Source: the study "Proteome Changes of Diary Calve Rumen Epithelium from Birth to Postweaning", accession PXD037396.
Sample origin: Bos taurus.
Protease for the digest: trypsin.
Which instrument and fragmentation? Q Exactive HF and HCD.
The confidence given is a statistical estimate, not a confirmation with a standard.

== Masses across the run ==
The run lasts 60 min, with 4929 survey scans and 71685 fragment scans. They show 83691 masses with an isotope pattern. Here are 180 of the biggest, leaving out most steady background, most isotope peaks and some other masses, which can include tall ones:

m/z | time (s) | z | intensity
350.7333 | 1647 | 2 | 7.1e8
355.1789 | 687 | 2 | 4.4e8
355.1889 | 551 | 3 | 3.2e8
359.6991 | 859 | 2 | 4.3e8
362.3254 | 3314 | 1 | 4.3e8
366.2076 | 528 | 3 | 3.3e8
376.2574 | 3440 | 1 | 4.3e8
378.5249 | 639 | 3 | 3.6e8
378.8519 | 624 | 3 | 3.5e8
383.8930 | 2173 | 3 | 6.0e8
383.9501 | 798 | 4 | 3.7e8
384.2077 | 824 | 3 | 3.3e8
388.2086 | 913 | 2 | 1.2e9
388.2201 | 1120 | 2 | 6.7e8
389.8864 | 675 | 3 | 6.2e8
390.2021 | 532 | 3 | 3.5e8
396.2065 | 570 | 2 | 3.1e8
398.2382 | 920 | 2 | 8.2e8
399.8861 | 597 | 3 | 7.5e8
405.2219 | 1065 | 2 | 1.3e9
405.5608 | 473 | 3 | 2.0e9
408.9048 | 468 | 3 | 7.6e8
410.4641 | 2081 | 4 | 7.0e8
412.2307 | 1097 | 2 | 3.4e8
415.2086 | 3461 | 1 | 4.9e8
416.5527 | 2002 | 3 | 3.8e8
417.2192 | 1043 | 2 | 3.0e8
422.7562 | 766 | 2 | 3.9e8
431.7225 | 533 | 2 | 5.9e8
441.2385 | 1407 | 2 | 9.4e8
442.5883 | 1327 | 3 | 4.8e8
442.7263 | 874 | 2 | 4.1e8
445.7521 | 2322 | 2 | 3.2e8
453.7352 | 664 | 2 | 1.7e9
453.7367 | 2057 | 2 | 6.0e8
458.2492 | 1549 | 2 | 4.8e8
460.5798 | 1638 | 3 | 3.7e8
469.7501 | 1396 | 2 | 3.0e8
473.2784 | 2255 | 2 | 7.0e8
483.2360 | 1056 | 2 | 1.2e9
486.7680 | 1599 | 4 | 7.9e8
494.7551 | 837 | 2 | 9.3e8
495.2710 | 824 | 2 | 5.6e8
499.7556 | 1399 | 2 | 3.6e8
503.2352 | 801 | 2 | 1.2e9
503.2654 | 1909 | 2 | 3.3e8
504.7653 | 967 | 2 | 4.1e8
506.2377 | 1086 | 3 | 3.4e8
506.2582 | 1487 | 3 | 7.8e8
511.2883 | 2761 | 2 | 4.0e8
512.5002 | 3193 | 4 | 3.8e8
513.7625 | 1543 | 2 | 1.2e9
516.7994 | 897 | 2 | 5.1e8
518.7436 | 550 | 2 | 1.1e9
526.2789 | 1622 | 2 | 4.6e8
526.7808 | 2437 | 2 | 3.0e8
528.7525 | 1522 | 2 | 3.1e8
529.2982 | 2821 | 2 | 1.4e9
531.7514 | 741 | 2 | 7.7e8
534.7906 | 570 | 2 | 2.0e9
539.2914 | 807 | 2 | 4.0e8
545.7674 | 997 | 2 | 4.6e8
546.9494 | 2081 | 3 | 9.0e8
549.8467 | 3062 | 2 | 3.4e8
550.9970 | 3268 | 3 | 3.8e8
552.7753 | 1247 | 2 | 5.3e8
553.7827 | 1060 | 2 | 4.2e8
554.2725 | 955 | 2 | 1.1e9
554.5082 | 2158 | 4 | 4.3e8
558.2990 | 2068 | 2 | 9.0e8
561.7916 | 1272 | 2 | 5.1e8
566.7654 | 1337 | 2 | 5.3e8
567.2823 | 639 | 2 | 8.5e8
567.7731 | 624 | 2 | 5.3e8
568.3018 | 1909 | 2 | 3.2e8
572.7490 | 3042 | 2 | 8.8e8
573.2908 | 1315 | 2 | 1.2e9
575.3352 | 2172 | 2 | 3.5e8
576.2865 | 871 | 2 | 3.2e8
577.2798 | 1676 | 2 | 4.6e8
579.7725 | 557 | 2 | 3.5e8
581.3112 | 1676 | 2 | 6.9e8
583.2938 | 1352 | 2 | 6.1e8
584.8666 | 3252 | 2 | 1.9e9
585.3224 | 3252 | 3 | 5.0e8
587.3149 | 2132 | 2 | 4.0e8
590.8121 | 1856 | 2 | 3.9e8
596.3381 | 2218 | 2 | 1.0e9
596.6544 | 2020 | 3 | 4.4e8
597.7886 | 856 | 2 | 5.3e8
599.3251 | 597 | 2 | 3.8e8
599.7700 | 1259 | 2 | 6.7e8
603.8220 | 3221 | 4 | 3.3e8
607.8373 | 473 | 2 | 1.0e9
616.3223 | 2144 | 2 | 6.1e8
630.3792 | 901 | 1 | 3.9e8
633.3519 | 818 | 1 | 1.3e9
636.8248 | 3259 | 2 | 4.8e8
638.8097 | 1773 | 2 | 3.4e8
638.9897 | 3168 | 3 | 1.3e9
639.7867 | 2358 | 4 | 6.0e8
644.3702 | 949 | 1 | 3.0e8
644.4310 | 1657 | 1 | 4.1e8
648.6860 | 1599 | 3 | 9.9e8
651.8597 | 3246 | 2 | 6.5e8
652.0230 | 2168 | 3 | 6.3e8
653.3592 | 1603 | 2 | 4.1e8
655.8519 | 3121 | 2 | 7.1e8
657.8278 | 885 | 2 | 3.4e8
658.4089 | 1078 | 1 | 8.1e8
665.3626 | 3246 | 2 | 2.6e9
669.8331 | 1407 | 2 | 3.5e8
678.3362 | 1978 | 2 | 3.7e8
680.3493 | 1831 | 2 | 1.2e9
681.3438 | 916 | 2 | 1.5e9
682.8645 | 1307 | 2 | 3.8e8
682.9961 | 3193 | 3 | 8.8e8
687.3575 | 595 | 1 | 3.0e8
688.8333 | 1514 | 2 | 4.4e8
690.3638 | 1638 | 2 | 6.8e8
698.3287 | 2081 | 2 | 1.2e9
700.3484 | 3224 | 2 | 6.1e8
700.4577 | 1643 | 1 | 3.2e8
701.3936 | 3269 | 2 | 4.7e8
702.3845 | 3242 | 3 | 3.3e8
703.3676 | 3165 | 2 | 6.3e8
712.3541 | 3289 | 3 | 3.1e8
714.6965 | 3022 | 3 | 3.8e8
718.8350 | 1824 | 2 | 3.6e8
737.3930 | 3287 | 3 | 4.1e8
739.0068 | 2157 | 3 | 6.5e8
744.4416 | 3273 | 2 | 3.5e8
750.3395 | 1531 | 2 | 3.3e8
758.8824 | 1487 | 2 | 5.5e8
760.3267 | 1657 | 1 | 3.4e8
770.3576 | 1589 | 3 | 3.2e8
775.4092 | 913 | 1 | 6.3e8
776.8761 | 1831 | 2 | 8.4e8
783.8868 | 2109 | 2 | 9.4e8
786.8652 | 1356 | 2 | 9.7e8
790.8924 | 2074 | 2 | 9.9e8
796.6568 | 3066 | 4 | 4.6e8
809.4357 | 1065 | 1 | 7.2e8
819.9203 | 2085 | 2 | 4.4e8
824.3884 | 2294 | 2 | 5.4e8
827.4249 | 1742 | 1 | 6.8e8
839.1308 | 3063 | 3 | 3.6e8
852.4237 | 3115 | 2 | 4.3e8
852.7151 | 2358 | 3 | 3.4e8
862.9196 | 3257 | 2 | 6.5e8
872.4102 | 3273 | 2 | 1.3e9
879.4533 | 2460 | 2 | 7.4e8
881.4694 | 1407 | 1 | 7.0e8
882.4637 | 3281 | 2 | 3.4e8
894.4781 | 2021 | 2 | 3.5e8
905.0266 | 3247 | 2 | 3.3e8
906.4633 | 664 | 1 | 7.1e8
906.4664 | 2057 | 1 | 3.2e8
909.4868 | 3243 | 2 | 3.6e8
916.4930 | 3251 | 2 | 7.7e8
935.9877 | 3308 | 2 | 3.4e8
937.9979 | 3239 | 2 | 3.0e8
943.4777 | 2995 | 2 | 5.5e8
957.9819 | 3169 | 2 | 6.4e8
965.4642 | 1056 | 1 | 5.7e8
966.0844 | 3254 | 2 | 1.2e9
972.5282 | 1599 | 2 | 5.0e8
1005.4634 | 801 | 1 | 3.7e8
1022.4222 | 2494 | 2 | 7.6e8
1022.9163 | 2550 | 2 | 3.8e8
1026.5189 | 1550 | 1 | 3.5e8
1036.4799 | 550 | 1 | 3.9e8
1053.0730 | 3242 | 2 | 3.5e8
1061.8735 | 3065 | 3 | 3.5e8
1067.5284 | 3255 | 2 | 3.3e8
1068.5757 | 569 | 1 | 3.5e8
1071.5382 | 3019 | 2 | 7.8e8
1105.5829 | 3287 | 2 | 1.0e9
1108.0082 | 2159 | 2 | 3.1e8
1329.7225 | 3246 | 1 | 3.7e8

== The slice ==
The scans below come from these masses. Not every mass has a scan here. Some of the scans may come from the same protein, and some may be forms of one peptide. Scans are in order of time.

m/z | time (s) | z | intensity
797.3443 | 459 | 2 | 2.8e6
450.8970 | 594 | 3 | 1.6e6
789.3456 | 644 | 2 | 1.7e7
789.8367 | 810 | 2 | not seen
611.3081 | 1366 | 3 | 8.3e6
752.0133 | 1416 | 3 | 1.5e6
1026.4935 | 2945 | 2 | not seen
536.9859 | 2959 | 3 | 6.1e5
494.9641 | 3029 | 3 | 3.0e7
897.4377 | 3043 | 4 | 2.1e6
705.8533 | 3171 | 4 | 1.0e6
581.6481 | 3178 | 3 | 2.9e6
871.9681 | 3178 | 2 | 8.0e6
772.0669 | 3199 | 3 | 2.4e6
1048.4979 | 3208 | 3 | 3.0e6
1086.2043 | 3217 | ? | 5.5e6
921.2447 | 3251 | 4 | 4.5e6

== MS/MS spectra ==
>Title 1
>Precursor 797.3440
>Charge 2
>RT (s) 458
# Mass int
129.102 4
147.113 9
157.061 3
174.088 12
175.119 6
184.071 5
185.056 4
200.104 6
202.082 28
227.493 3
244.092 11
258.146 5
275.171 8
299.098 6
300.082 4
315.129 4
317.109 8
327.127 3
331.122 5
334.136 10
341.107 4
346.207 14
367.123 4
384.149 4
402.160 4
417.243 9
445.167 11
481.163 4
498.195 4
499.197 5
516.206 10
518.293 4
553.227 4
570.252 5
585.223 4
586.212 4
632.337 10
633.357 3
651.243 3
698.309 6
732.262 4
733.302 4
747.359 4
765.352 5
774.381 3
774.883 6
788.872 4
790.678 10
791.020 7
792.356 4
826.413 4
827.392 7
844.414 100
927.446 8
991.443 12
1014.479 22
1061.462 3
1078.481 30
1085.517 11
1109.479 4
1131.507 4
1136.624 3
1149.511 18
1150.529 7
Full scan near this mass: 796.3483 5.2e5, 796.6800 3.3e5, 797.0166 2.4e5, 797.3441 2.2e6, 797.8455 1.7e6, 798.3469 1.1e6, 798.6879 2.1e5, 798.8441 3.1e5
Match: NSDQASM[+15.9949]PDNTAAQK, confident, 99%
From: Myosin-9 (MYH9, F1MQ37)
Assigned peaks:
  844.414 y8
  1078.481 y10
  202.082 b2
  1014.479 y10-CH4SO
  1149.511 y11
  346.207 y3
  991.443 y9
  174.088 a2
  445.167 b4
  244.092 int(DQ)
  1085.517 y11-CH4SO
  516.206 b5
  632.337 y6
  417.243 y4
  147.113 y1
  317.109 b3
  927.446 y9-CH4SO
  275.171 y2
  827.392 y8-NH3
  200.104 int(QA)
  299.098 b3-H2O
  258.146 y2-NH3
  570.252 int(PDNTAA)
  184.071 b2-H2O
  331.122 int(SDQ)
  518.293 y5
  585.223 b6-H2O
  498.195 b5-H2O
  586.212 b6-NH3
  747.359 y7
  402.160 int(SDQA)
  185.056 b2-NH3
  315.129 int(DQA)
  129.102 y1-H2O
  300.082 b3-NH3
  732.262 b7-H2O
  1131.507 y11-H2O
  327.127 int(PDN)
  1061.462 y10-NH3

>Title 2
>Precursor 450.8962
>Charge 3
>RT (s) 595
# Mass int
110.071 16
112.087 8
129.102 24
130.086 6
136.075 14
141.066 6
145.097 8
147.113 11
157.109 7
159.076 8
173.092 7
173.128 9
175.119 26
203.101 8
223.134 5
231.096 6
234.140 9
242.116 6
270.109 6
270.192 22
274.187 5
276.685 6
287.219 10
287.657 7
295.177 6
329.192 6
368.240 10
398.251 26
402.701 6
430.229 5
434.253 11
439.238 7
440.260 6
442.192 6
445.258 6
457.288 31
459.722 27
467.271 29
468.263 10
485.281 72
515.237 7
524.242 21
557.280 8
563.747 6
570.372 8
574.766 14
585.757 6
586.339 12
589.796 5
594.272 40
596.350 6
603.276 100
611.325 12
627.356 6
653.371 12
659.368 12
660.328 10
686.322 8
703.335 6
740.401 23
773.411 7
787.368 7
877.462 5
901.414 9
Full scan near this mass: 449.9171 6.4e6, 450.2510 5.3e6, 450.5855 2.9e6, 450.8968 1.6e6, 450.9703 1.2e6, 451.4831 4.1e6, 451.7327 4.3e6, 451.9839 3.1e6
Match: ATTEAHSGPGIGPR, confident, 99%
From: CKLF like MARVEL transmembrane domain containing 6 (CMTM6, A0AAA9TGQ9)
Assigned peaks:
  175.119 y1
  740.401 y8
  110.071 Imm-H
  653.371 y7
  145.097 a2
  112.087 Imm-R-NH3
  173.092 b2
  157.109 y1-H2O
  439.238 y9++
  329.192 y3
  596.350 y6
  877.462 y9
  589.796 y12++
  430.229 y9-H2O++

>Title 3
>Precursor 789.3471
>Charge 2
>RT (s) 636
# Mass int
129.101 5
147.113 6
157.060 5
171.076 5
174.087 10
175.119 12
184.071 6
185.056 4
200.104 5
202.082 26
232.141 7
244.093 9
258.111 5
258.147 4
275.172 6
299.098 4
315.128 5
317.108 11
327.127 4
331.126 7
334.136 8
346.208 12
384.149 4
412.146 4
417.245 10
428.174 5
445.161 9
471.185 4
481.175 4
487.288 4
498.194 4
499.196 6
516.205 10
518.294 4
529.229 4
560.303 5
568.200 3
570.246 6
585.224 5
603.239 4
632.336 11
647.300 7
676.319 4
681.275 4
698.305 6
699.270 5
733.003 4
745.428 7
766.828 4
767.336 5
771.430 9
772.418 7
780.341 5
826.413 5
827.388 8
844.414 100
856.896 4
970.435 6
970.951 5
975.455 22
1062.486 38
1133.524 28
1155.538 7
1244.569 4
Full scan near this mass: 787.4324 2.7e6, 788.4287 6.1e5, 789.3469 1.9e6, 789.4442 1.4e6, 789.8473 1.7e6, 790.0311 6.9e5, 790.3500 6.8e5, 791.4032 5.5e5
Relative to scan 1, the neutral mass is about 15.99 Da lighter. Recurring here: scan 1's b5, y1, y2, y3, y4, y5, y6 and y8. Moved by the same mass: scan 1's y9 to 975.455, y10 to 1062.486, y11 to 1133.524.
Match: NSDQASMPDNTAAQK, confident, 99%
From: Myosin-9 (MYH9, F1MQ37)
Assigned peaks:
  844.414 y8
  1062.486 y10
  1133.524 y11
  202.082 b2
  975.455 y9
  346.208 y3
  317.108 b3
  632.336 y6
  516.205 b5
  174.087 a2
  417.245 y4
  244.093 int(DQ)
  827.388 y8-NH3
  331.126 int(SDQ)
  147.113 y1
  184.071 b2-H2O
  275.172 y2
  585.224 b6-H2O
  780.341 precursor-H2O++
  129.101 y1-H2O
  428.174 int(PDNT)
  200.104 int(QA)
  315.128 int(DQA)
  299.098 b3-H2O
  185.056 b2-NH3
  258.147 y2-NH3
  327.127 int(PDN)
  518.294 y5
  603.239 b6
  498.194 b5-H2O

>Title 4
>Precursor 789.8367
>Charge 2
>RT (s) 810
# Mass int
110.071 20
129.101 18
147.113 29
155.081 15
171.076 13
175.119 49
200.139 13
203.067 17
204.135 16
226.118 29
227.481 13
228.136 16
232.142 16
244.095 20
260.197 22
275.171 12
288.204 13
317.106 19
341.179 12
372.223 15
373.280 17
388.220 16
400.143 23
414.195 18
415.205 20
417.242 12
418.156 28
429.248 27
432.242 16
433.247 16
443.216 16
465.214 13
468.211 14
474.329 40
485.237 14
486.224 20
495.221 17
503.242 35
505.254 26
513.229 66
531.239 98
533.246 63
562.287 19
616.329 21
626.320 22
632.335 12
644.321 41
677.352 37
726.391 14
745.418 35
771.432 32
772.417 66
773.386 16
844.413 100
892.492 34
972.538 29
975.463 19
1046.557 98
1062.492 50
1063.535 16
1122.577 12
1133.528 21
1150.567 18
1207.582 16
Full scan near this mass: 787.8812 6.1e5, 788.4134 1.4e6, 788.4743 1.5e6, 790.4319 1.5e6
Relative to scan 3, this peptide measures about 0.98 Da heavier. Shared peaks include that scan's y1, y2, y4, y6, y8, y9, y10 and y11. Moved by the same mass: that scan's b2 to 203.067.
Match: N[+0.9840]SDQASMPDNTAAQK, probable, 85% or NSDQ[+0.9840]ASMPDNTAAQK, unlikely, 10%
These differ only in where the modification sits.
From: Myosin-9 (MYH9, F1MQ37)
Assigned peaks for the first candidate:
  844.413 y8
  1062.492 y10
  147.113 y1
  1133.528 y11
  975.463 y9
  129.101 y1-H2O
  414.195 y8-NH3++
  203.067 b2
  632.335 y6
  417.242 y4
  275.171 y2

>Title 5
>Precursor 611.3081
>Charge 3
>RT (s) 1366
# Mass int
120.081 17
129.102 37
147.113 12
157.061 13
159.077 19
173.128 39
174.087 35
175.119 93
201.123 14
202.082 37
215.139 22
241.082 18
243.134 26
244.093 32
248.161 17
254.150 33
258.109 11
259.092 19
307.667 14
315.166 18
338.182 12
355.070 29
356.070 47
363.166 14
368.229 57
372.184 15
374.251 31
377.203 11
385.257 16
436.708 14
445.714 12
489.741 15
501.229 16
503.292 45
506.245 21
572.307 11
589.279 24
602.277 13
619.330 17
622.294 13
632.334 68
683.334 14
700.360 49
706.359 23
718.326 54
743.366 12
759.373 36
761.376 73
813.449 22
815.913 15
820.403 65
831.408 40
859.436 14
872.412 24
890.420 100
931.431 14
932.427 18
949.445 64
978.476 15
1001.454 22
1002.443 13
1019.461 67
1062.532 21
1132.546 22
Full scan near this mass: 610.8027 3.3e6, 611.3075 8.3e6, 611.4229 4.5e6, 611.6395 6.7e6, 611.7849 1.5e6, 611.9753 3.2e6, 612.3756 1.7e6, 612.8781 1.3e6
Match: NSLKEQLEEEEEAKR, confident, 99%
From: Myosin-9 (MYH9, F1MQ37)
Assigned peaks:
  890.420 y7
  175.119 y1
  761.376 y6
  632.334 y5
  1019.461 y8
  700.360 b6
  503.292 y4
  173.128 int(SL-CO)
  202.082 b2
  759.373 y12++
  174.087 a2
  374.251 y3
  243.134 int(LE)
  872.412 y7-H2O
  813.449 b7
  1132.546 y9
  1001.454 y8-H2O
  215.139 int(LE-CO)
  259.092 int(EE)
  315.166 b3
  241.082 int(EE-H2O)
  501.229 y8-H2O++
  372.184 y6-H2O++
  815.913 y13++
  201.123 int(SL)
  683.334 b6-NH3
  436.708 y7-H2O++
  307.667 y5-H2O++
  859.436 y14++
  622.294 y10-NH3++
  1002.443 y8-NH3
  743.366 y6-H2O
  445.714 y7++
  258.109 int(EQ)
  572.307 b5

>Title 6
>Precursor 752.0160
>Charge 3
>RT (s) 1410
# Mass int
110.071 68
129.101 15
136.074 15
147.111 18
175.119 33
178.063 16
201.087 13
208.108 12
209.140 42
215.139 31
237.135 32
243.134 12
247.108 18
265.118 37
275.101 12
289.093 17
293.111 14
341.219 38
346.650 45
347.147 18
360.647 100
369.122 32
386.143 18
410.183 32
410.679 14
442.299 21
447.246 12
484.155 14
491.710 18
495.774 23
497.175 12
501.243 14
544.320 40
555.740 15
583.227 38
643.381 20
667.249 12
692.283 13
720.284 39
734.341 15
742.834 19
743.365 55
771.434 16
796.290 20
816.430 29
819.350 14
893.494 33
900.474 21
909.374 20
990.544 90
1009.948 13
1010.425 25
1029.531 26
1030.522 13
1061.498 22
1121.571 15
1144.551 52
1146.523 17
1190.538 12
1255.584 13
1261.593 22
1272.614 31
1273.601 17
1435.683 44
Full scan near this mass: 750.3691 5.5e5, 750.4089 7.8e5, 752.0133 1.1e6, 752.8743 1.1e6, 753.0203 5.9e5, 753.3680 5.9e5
Match: HVDC[+57.0215]AHVYQN[+0.9840]EEQVGQAIR, confident, 98%
From: NADP-dependent oxidoreductase domain-containing protein (LOC538060, A0ABI0NIP5)
Assigned peaks:
  360.647 b6++
  110.071 Imm-H
  1144.551 y10
  1435.683 y12
  209.140 a2
  544.320 y5
  720.284 b6
  583.227 b5
  175.119 y1
  237.135 b2
  410.183 b7++
  1272.614 y11
  1029.531 y9
  900.474 y8
  643.381 y6
  491.710 b8++
  771.434 y7
  136.074 Imm-Y
  555.740 b9++
  819.350 b7
  1255.584 y11-NH3

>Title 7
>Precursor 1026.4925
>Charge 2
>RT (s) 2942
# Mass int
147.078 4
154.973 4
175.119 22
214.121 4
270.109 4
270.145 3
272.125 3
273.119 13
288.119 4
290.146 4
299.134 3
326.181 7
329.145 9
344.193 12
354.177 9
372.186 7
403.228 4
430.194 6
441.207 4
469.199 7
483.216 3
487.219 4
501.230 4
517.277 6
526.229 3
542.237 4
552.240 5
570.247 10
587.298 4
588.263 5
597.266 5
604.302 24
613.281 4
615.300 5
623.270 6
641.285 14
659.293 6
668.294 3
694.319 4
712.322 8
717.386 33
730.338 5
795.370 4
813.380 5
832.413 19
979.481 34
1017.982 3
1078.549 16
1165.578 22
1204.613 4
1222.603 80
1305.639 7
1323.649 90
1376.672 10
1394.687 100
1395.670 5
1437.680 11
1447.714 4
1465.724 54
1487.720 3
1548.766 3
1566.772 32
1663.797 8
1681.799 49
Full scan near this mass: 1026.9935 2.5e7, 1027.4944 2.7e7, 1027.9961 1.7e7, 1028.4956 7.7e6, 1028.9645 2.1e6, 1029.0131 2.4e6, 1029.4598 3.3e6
Match: TGGVDTAAVADVYDISNIDR, likely, 70% or TGGVDATAVADVYDISNIDR, unlikely, 5%
Two adjacent residues could be the other way round.
From: Creatine kinase S-type, mitochondrial (CKMT2, Q3ZBP1), if the peptide is right
Assigned peaks for the first candidate:
  717.386 y6
  604.302 y5
  175.119 y1
  832.413 y7
  273.119 y2-NH3
  517.277 y4
  430.194 b5
  403.228 y3
  290.146 y2
  1017.982 precursor-NH3++

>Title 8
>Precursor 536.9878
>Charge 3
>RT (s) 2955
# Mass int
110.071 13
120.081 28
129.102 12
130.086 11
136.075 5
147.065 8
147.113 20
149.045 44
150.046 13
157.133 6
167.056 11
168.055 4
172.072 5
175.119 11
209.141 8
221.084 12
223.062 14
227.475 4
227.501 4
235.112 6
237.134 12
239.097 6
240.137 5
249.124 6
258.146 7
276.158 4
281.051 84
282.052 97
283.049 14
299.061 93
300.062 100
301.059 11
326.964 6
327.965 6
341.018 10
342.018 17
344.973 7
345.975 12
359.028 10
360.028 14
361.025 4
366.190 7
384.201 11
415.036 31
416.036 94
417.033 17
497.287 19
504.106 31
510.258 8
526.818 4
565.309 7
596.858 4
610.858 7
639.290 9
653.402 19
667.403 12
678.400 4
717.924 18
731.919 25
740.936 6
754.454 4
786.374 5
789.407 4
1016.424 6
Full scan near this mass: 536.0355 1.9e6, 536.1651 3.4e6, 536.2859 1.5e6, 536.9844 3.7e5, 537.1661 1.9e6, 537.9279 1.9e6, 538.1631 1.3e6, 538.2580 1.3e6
Match: TSLRPELVRPALEK, likely, 75%
From: NADP-dependent oxidoreductase domain-containing protein (LOC538060, A0ABI0NIP5), if the peptide is right
Assigned peaks:
  731.919 b13++
  147.113 y1
  129.102 y1-H2O
  667.403 b12++
  130.086 y1-NH3
  258.146 y2-H2O
  610.858 b11++
  526.818 b9++
  276.158 y2
  754.454 y13++

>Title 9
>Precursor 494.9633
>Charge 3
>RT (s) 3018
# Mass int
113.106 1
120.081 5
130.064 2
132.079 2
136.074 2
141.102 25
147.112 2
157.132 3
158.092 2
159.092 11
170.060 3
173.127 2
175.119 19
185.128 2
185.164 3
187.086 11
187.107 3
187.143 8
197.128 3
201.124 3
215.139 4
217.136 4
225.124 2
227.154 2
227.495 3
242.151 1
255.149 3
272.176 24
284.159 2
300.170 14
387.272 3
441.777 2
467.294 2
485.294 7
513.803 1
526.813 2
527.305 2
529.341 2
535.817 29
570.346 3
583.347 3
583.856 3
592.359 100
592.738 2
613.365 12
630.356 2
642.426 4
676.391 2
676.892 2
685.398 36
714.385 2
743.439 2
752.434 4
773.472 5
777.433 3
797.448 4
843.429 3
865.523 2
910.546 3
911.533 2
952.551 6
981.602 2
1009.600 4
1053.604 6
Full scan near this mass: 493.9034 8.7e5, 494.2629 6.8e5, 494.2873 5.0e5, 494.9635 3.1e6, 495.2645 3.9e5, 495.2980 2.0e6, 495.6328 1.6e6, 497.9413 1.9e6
Match: LWLTSLRPELVR, confident, 99%
From: NADP-dependent oxidoreductase domain-containing protein (LOC538060, A0ABI0NIP5)
Assigned peaks:
  592.359 y10++
  685.398 y11++
  535.817 y9++
  272.176 a2
  175.119 y1
  300.170 b2
  613.365 y5
  159.092 Imm-W
  187.143 int(LT-CO)
  485.294 y8++
  952.551 y8-NH3
  1053.604 y9-NH3
  215.139 int(LT)
  752.434 y6-NH3
  387.272 y3
  197.128 int(LT-H2O)
  201.124 int(SL)
  527.305 y9-NH3++
  441.777 y7++
  173.127 int(SL-CO)
  676.892 y11-NH3++
  526.813 y9-H2O++
  158.092 y1-NH3
  676.391 y11-H2O++
  865.523 y7-NH3

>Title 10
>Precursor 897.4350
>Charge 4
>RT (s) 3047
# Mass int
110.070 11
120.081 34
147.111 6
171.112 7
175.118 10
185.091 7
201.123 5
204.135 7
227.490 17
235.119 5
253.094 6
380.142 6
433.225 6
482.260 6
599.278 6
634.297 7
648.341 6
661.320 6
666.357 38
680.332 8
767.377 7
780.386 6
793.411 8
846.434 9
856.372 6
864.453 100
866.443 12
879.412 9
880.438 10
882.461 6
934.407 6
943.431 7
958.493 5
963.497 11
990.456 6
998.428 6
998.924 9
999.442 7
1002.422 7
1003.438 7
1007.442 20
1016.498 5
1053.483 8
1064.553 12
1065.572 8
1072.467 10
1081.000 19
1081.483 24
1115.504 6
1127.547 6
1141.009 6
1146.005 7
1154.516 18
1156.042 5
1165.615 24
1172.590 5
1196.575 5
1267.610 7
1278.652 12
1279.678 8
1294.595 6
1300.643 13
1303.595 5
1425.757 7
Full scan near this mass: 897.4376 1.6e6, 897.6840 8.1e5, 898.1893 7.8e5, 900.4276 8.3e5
Match: HDKEGLLSMANAGSNTN[+0.9840]GSQFFITTVPTPHLDGK picked at isotope +1, likely, 65% or HDKEGLLSMANAGSN[+0.9840]TNGSQFFITTVPTPHLDGK picked at isotope +1, unlikely, 15% or HDKEGLLSMAN[+0.9840]AGSNTNGSQFFITTVPTPHLDGK picked at isotope +1, unlikely, 5%
From: Peptidyl-prolyl cis-trans isomerase D (PPID, P26882)
Assigned peaks for the first candidate:
  864.453 y8
  666.357 y6
  120.081 Imm-F
  1165.615 y11
  1007.442 b20++
  1081.000 b21++
  1154.516 b22++
  1064.553 y10
  110.070 Imm-H
  1072.467 b21-NH3++
  880.438 b8
  846.434 y8-H2O
  998.924 b20-NH3++
  680.332 b6
  793.411 b7
  171.112 int(GL)
  1146.005 b22-NH3++
  1267.610 b12
  943.431 b19++
  1425.757 y13
  204.135 y2
  634.297 b12++
  253.094 b2
  998.428 b20-H2O++
  648.341 y6-H2O
  482.260 y9++
  934.407 b19-H2O++
  147.111 y1
  201.123 int(LS)
  235.119 int(PH)
  1303.595 b25-NH3++
  1196.575 b11

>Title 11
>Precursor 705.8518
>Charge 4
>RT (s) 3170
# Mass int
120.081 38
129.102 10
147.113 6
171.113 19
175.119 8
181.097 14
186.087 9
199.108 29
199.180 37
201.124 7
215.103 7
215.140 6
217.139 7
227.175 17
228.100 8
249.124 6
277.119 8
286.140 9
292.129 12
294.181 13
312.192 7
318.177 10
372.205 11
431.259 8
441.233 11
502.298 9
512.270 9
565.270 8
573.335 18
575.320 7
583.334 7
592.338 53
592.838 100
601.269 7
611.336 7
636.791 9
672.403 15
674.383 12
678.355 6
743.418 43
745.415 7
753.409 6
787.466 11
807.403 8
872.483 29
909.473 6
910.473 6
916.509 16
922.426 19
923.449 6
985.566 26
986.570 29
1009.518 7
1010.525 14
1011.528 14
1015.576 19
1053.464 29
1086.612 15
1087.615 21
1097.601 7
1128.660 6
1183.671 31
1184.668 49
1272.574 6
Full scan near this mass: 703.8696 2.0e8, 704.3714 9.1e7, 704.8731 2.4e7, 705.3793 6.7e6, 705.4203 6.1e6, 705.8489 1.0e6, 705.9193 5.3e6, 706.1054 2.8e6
Match: SGFEPASLKEEMGEEAIVELVENGKK, probable, 90%
From: Myosin-9 (MYH9, F1MQ37)
Assigned peaks:
  120.081 Imm-F
  1015.576 y9
  916.509 y8
  674.383 y6
  292.129 b3
  787.466 y7
  129.102 y1-H2O
  1128.660 y10
  147.113 y1
Looks chimeric with: ILPTLEAVAALGNK, charge 2, m/z 705.42; its peaks: b2 227.175, y3 318.177, y4 431.259, y5 502.298, y6 573.335, y7 672.403, y9 872.483, y10 985.566, y11 1086.612, y12 1183.671

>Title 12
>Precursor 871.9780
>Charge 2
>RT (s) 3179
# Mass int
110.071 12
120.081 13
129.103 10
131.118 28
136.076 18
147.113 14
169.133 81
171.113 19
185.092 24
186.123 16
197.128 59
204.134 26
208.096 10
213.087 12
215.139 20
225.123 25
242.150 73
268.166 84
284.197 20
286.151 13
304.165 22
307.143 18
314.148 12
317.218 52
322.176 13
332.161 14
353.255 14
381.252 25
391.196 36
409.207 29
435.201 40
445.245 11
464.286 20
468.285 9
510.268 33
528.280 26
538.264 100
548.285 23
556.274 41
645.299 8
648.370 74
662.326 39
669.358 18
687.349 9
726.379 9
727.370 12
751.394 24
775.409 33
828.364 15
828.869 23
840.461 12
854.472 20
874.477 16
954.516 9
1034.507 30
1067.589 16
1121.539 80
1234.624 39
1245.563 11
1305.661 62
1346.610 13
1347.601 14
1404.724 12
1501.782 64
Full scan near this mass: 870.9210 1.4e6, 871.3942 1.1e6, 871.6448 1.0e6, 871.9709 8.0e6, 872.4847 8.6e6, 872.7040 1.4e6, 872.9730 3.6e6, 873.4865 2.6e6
Match: LQPVALSC[+57.0215]VLNIGAC[+57.0215]K, probable, 90%
From: Peptidyl-prolyl cis-trans isomerase D (PPID, P26882)
Assigned peaks:
  268.166 int(PVA)
  1121.539 y10
  242.150 b2
  1501.782 y14
  1305.661 y12
  435.201 y4
  1234.624 y11
  662.326 y6
  775.409 y7
  1034.507 y9
  225.123 b2-NH3
  751.394 y14++
  548.285 y5
  284.197 int(VAL)
  307.143 y2
  874.477 y8
  147.113 y1
  322.176 b3-NH3
  1404.724 y13
  129.103 y1-H2O
  645.299 y6-NH3

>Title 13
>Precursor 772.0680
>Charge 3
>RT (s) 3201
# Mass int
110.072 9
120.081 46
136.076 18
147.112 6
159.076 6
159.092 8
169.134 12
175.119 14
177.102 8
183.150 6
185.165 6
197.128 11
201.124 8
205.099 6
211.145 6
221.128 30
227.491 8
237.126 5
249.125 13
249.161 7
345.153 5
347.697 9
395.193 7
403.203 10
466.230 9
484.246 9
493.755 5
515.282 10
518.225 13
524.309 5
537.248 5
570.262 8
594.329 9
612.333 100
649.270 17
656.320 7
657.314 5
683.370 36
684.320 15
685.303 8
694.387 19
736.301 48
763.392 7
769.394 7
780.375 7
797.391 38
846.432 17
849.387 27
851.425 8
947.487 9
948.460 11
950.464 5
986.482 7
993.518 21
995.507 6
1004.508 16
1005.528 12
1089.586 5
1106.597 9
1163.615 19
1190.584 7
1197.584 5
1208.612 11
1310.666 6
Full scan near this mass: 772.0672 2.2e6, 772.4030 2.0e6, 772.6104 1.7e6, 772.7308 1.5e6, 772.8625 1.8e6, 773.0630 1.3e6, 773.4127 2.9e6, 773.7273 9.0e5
Match: LNDGHFIPVLGFGTYAPPEAAK, confident, 99%
From: NADP-dependent oxidoreductase domain-containing protein (LOC538060, A0ABI0NIP5)
Assigned peaks:
  612.333 y6
  120.081 Imm-F
  797.391 b7
  683.370 y7
  993.518 b9
  1163.615 b11
  136.076 Imm-Y
  846.432 y8
  1004.508 y10
  684.320 b6
  169.134 int(PV-CO)
  197.128 int(PV)
  1208.612 y12
  515.282 y5
  110.072 Imm-H
  947.487 y9
  594.329 y6-H2O
  466.230 int(PPEAA)
  1106.597 b10
  177.102 int(GF-CO)
  201.124 y2-NH3
  986.482 y10-H2O
  780.375 b7-NH3
  769.394 a7
  395.193 int(APPE)
  1190.584 y12-H2O
  183.150 int(IP-CO)
  1310.666 b12
  211.145 int(IP)
  205.099 int(GF)
  147.112 y1
  159.076 int(GT)
  537.248 b5
  1089.586 b10-NH3
  493.755 y10-H2O++

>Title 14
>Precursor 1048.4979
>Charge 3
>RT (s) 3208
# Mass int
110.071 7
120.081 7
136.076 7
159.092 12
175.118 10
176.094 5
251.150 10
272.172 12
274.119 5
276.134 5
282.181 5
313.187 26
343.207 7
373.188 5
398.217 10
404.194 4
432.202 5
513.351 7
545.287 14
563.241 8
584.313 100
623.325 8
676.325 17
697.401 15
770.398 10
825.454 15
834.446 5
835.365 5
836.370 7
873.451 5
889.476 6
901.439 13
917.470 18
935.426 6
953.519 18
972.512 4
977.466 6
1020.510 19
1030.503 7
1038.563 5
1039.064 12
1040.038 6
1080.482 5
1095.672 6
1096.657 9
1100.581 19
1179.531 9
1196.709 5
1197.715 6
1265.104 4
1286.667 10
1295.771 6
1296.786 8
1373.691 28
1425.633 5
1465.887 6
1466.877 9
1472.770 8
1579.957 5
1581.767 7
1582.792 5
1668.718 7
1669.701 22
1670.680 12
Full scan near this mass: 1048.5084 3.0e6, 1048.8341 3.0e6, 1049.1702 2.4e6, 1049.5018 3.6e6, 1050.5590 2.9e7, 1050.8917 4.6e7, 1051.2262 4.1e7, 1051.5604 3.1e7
Match: VSITC[+57.0215]SGSSSNVGTGNYVSWFQQIPGSAPR, probable, 90%
From: Ig lamda chain variable region (A0A6B9SBQ0)
Assigned peaks:
  584.313 y6
  1373.691 y12
  1100.581 y10
  953.519 y9
  825.454 y8
  697.401 y7
  159.092 Imm-W
  272.172 y2
  1286.667 y11
  175.118 y1
  1179.531 b12
  1472.770 y13
  120.081 Imm-F
  136.076 Imm-Y
  343.207 y3
  373.188 int(VSW)
  1080.482 b11
  276.134 int(FQ)
  282.181 b3-H2O
  274.119 int(SW)
  404.194 int(FQQ)

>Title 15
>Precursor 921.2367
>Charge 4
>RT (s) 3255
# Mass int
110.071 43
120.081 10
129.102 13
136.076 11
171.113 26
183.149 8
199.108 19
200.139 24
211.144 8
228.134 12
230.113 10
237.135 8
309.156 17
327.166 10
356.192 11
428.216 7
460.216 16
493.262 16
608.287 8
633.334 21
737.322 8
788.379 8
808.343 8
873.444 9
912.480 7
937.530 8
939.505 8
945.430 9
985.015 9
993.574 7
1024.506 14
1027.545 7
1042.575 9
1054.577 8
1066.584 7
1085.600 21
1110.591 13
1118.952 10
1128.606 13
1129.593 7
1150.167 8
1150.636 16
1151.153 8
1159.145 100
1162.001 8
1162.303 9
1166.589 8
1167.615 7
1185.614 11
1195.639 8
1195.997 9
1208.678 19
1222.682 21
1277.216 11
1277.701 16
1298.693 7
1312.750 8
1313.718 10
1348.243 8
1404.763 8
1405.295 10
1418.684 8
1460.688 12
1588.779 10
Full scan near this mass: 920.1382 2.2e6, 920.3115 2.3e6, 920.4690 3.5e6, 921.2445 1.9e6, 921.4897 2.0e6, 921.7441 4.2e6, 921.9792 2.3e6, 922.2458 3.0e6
Match: NLQLDYVDLYIIHIPVALKPGEELFPKDEN[+0.9840]GK, possible, 50%
From: NADP-dependent oxidoreductase domain-containing protein (LOC538060, A0ABI0NIP5), if the peptide is right
Assigned peaks:
  110.071 Imm-H
  200.139 a2
  129.102 y1-H2O
  1460.688 y13
  228.134 b2
  356.192 b3
  136.076 Imm-Y
  1588.779 y14
  120.081 Imm-F
  985.015 y18++
  788.379 y7
  1151.153 b20-H2O++

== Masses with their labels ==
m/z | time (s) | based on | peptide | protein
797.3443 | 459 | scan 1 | NSDQASM[+15.9949]PDNTAAQK | MYH9
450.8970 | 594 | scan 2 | ATTEAHSGPGIGPR | CMTM6
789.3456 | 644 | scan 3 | NSDQASMPDNTAAQK | MYH9
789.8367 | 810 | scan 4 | N[+0.9840]SDQASMPDNTAAQK (site uncertain) | MYH9
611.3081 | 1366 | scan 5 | NSLKEQLEEEEEAKR | MYH9
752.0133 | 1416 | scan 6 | HVDC[+57.0215]AHVYQN[+0.9840]EEQVGQAIR | NADP-dependent oxidoreductase domain-containing protein (A0ABI0NIP5)
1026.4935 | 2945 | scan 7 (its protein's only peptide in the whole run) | TGGVDTAAVADVYDISNIDR (uncertain) | CKMT2, if the peptide is right (rests on one peptide)
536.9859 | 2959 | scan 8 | TSLRPELVRPALEK (uncertain) | NADP-dependent oxidoreductase domain-containing protein (A0ABI0NIP5), if the peptide is right
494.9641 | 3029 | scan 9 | LWLTSLRPELVR | NADP-dependent oxidoreductase domain-containing protein (A0ABI0NIP5)
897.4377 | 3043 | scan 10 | HDKEGLLSMANAGSNTN[+0.9840]GSQFFITTVPTPHLDGK picked at isotope +1 (uncertain) | PPID
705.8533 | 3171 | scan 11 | SGFEPASLKEEMGEEAIVELVENGKK | MYH9
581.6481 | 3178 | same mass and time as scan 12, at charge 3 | LQPVALSC[+57.0215]VLNIGAC[+57.0215]K | PPID
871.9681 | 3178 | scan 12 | LQPVALSC[+57.0215]VLNIGAC[+57.0215]K | PPID
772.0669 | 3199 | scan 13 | LNDGHFIPVLGFGTYAPPEAAK | NADP-dependent oxidoreductase domain-containing protein (A0ABI0NIP5)
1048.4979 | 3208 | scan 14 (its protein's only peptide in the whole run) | VSITC[+57.0215]SGSSSNVGTGNYVSWFQQIPGSAPR | Ig lamda chain variable region (A0A6B9SBQ0) (rests on one peptide)
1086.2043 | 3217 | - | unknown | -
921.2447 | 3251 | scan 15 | NLQLDYVDLYIIHIPVALKPGEELFPKDEN[+0.9840]GK (uncertain) | NADP-dependent oxidoreductase domain-containing protein (A0ABI0NIP5), if the peptide is right

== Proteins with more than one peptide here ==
- Scans 1, 3, 4, 5 and 11: 3 peptides of Myosin-9 (MYH9, F1MQ37). These scans cover residues 39-64, 359-373 and 1339-1353 of its 1965 residues.
- Scans 6, 9 and 13: 3 peptides of NADP-dependent oxidoreductase domain-containing protein (LOC538060, A0ABI0NIP5). These scans cover residues 10-31, 48-66 and 85-96 of its 323 residues. Scans 8 and 15 may belong here too.
- Scans 10 and 12: 2 peptides of Peptidyl-prolyl cis-trans isomerase D (PPID, P26882). These scans cover residues 112-145 and 268-283 of its 370 residues.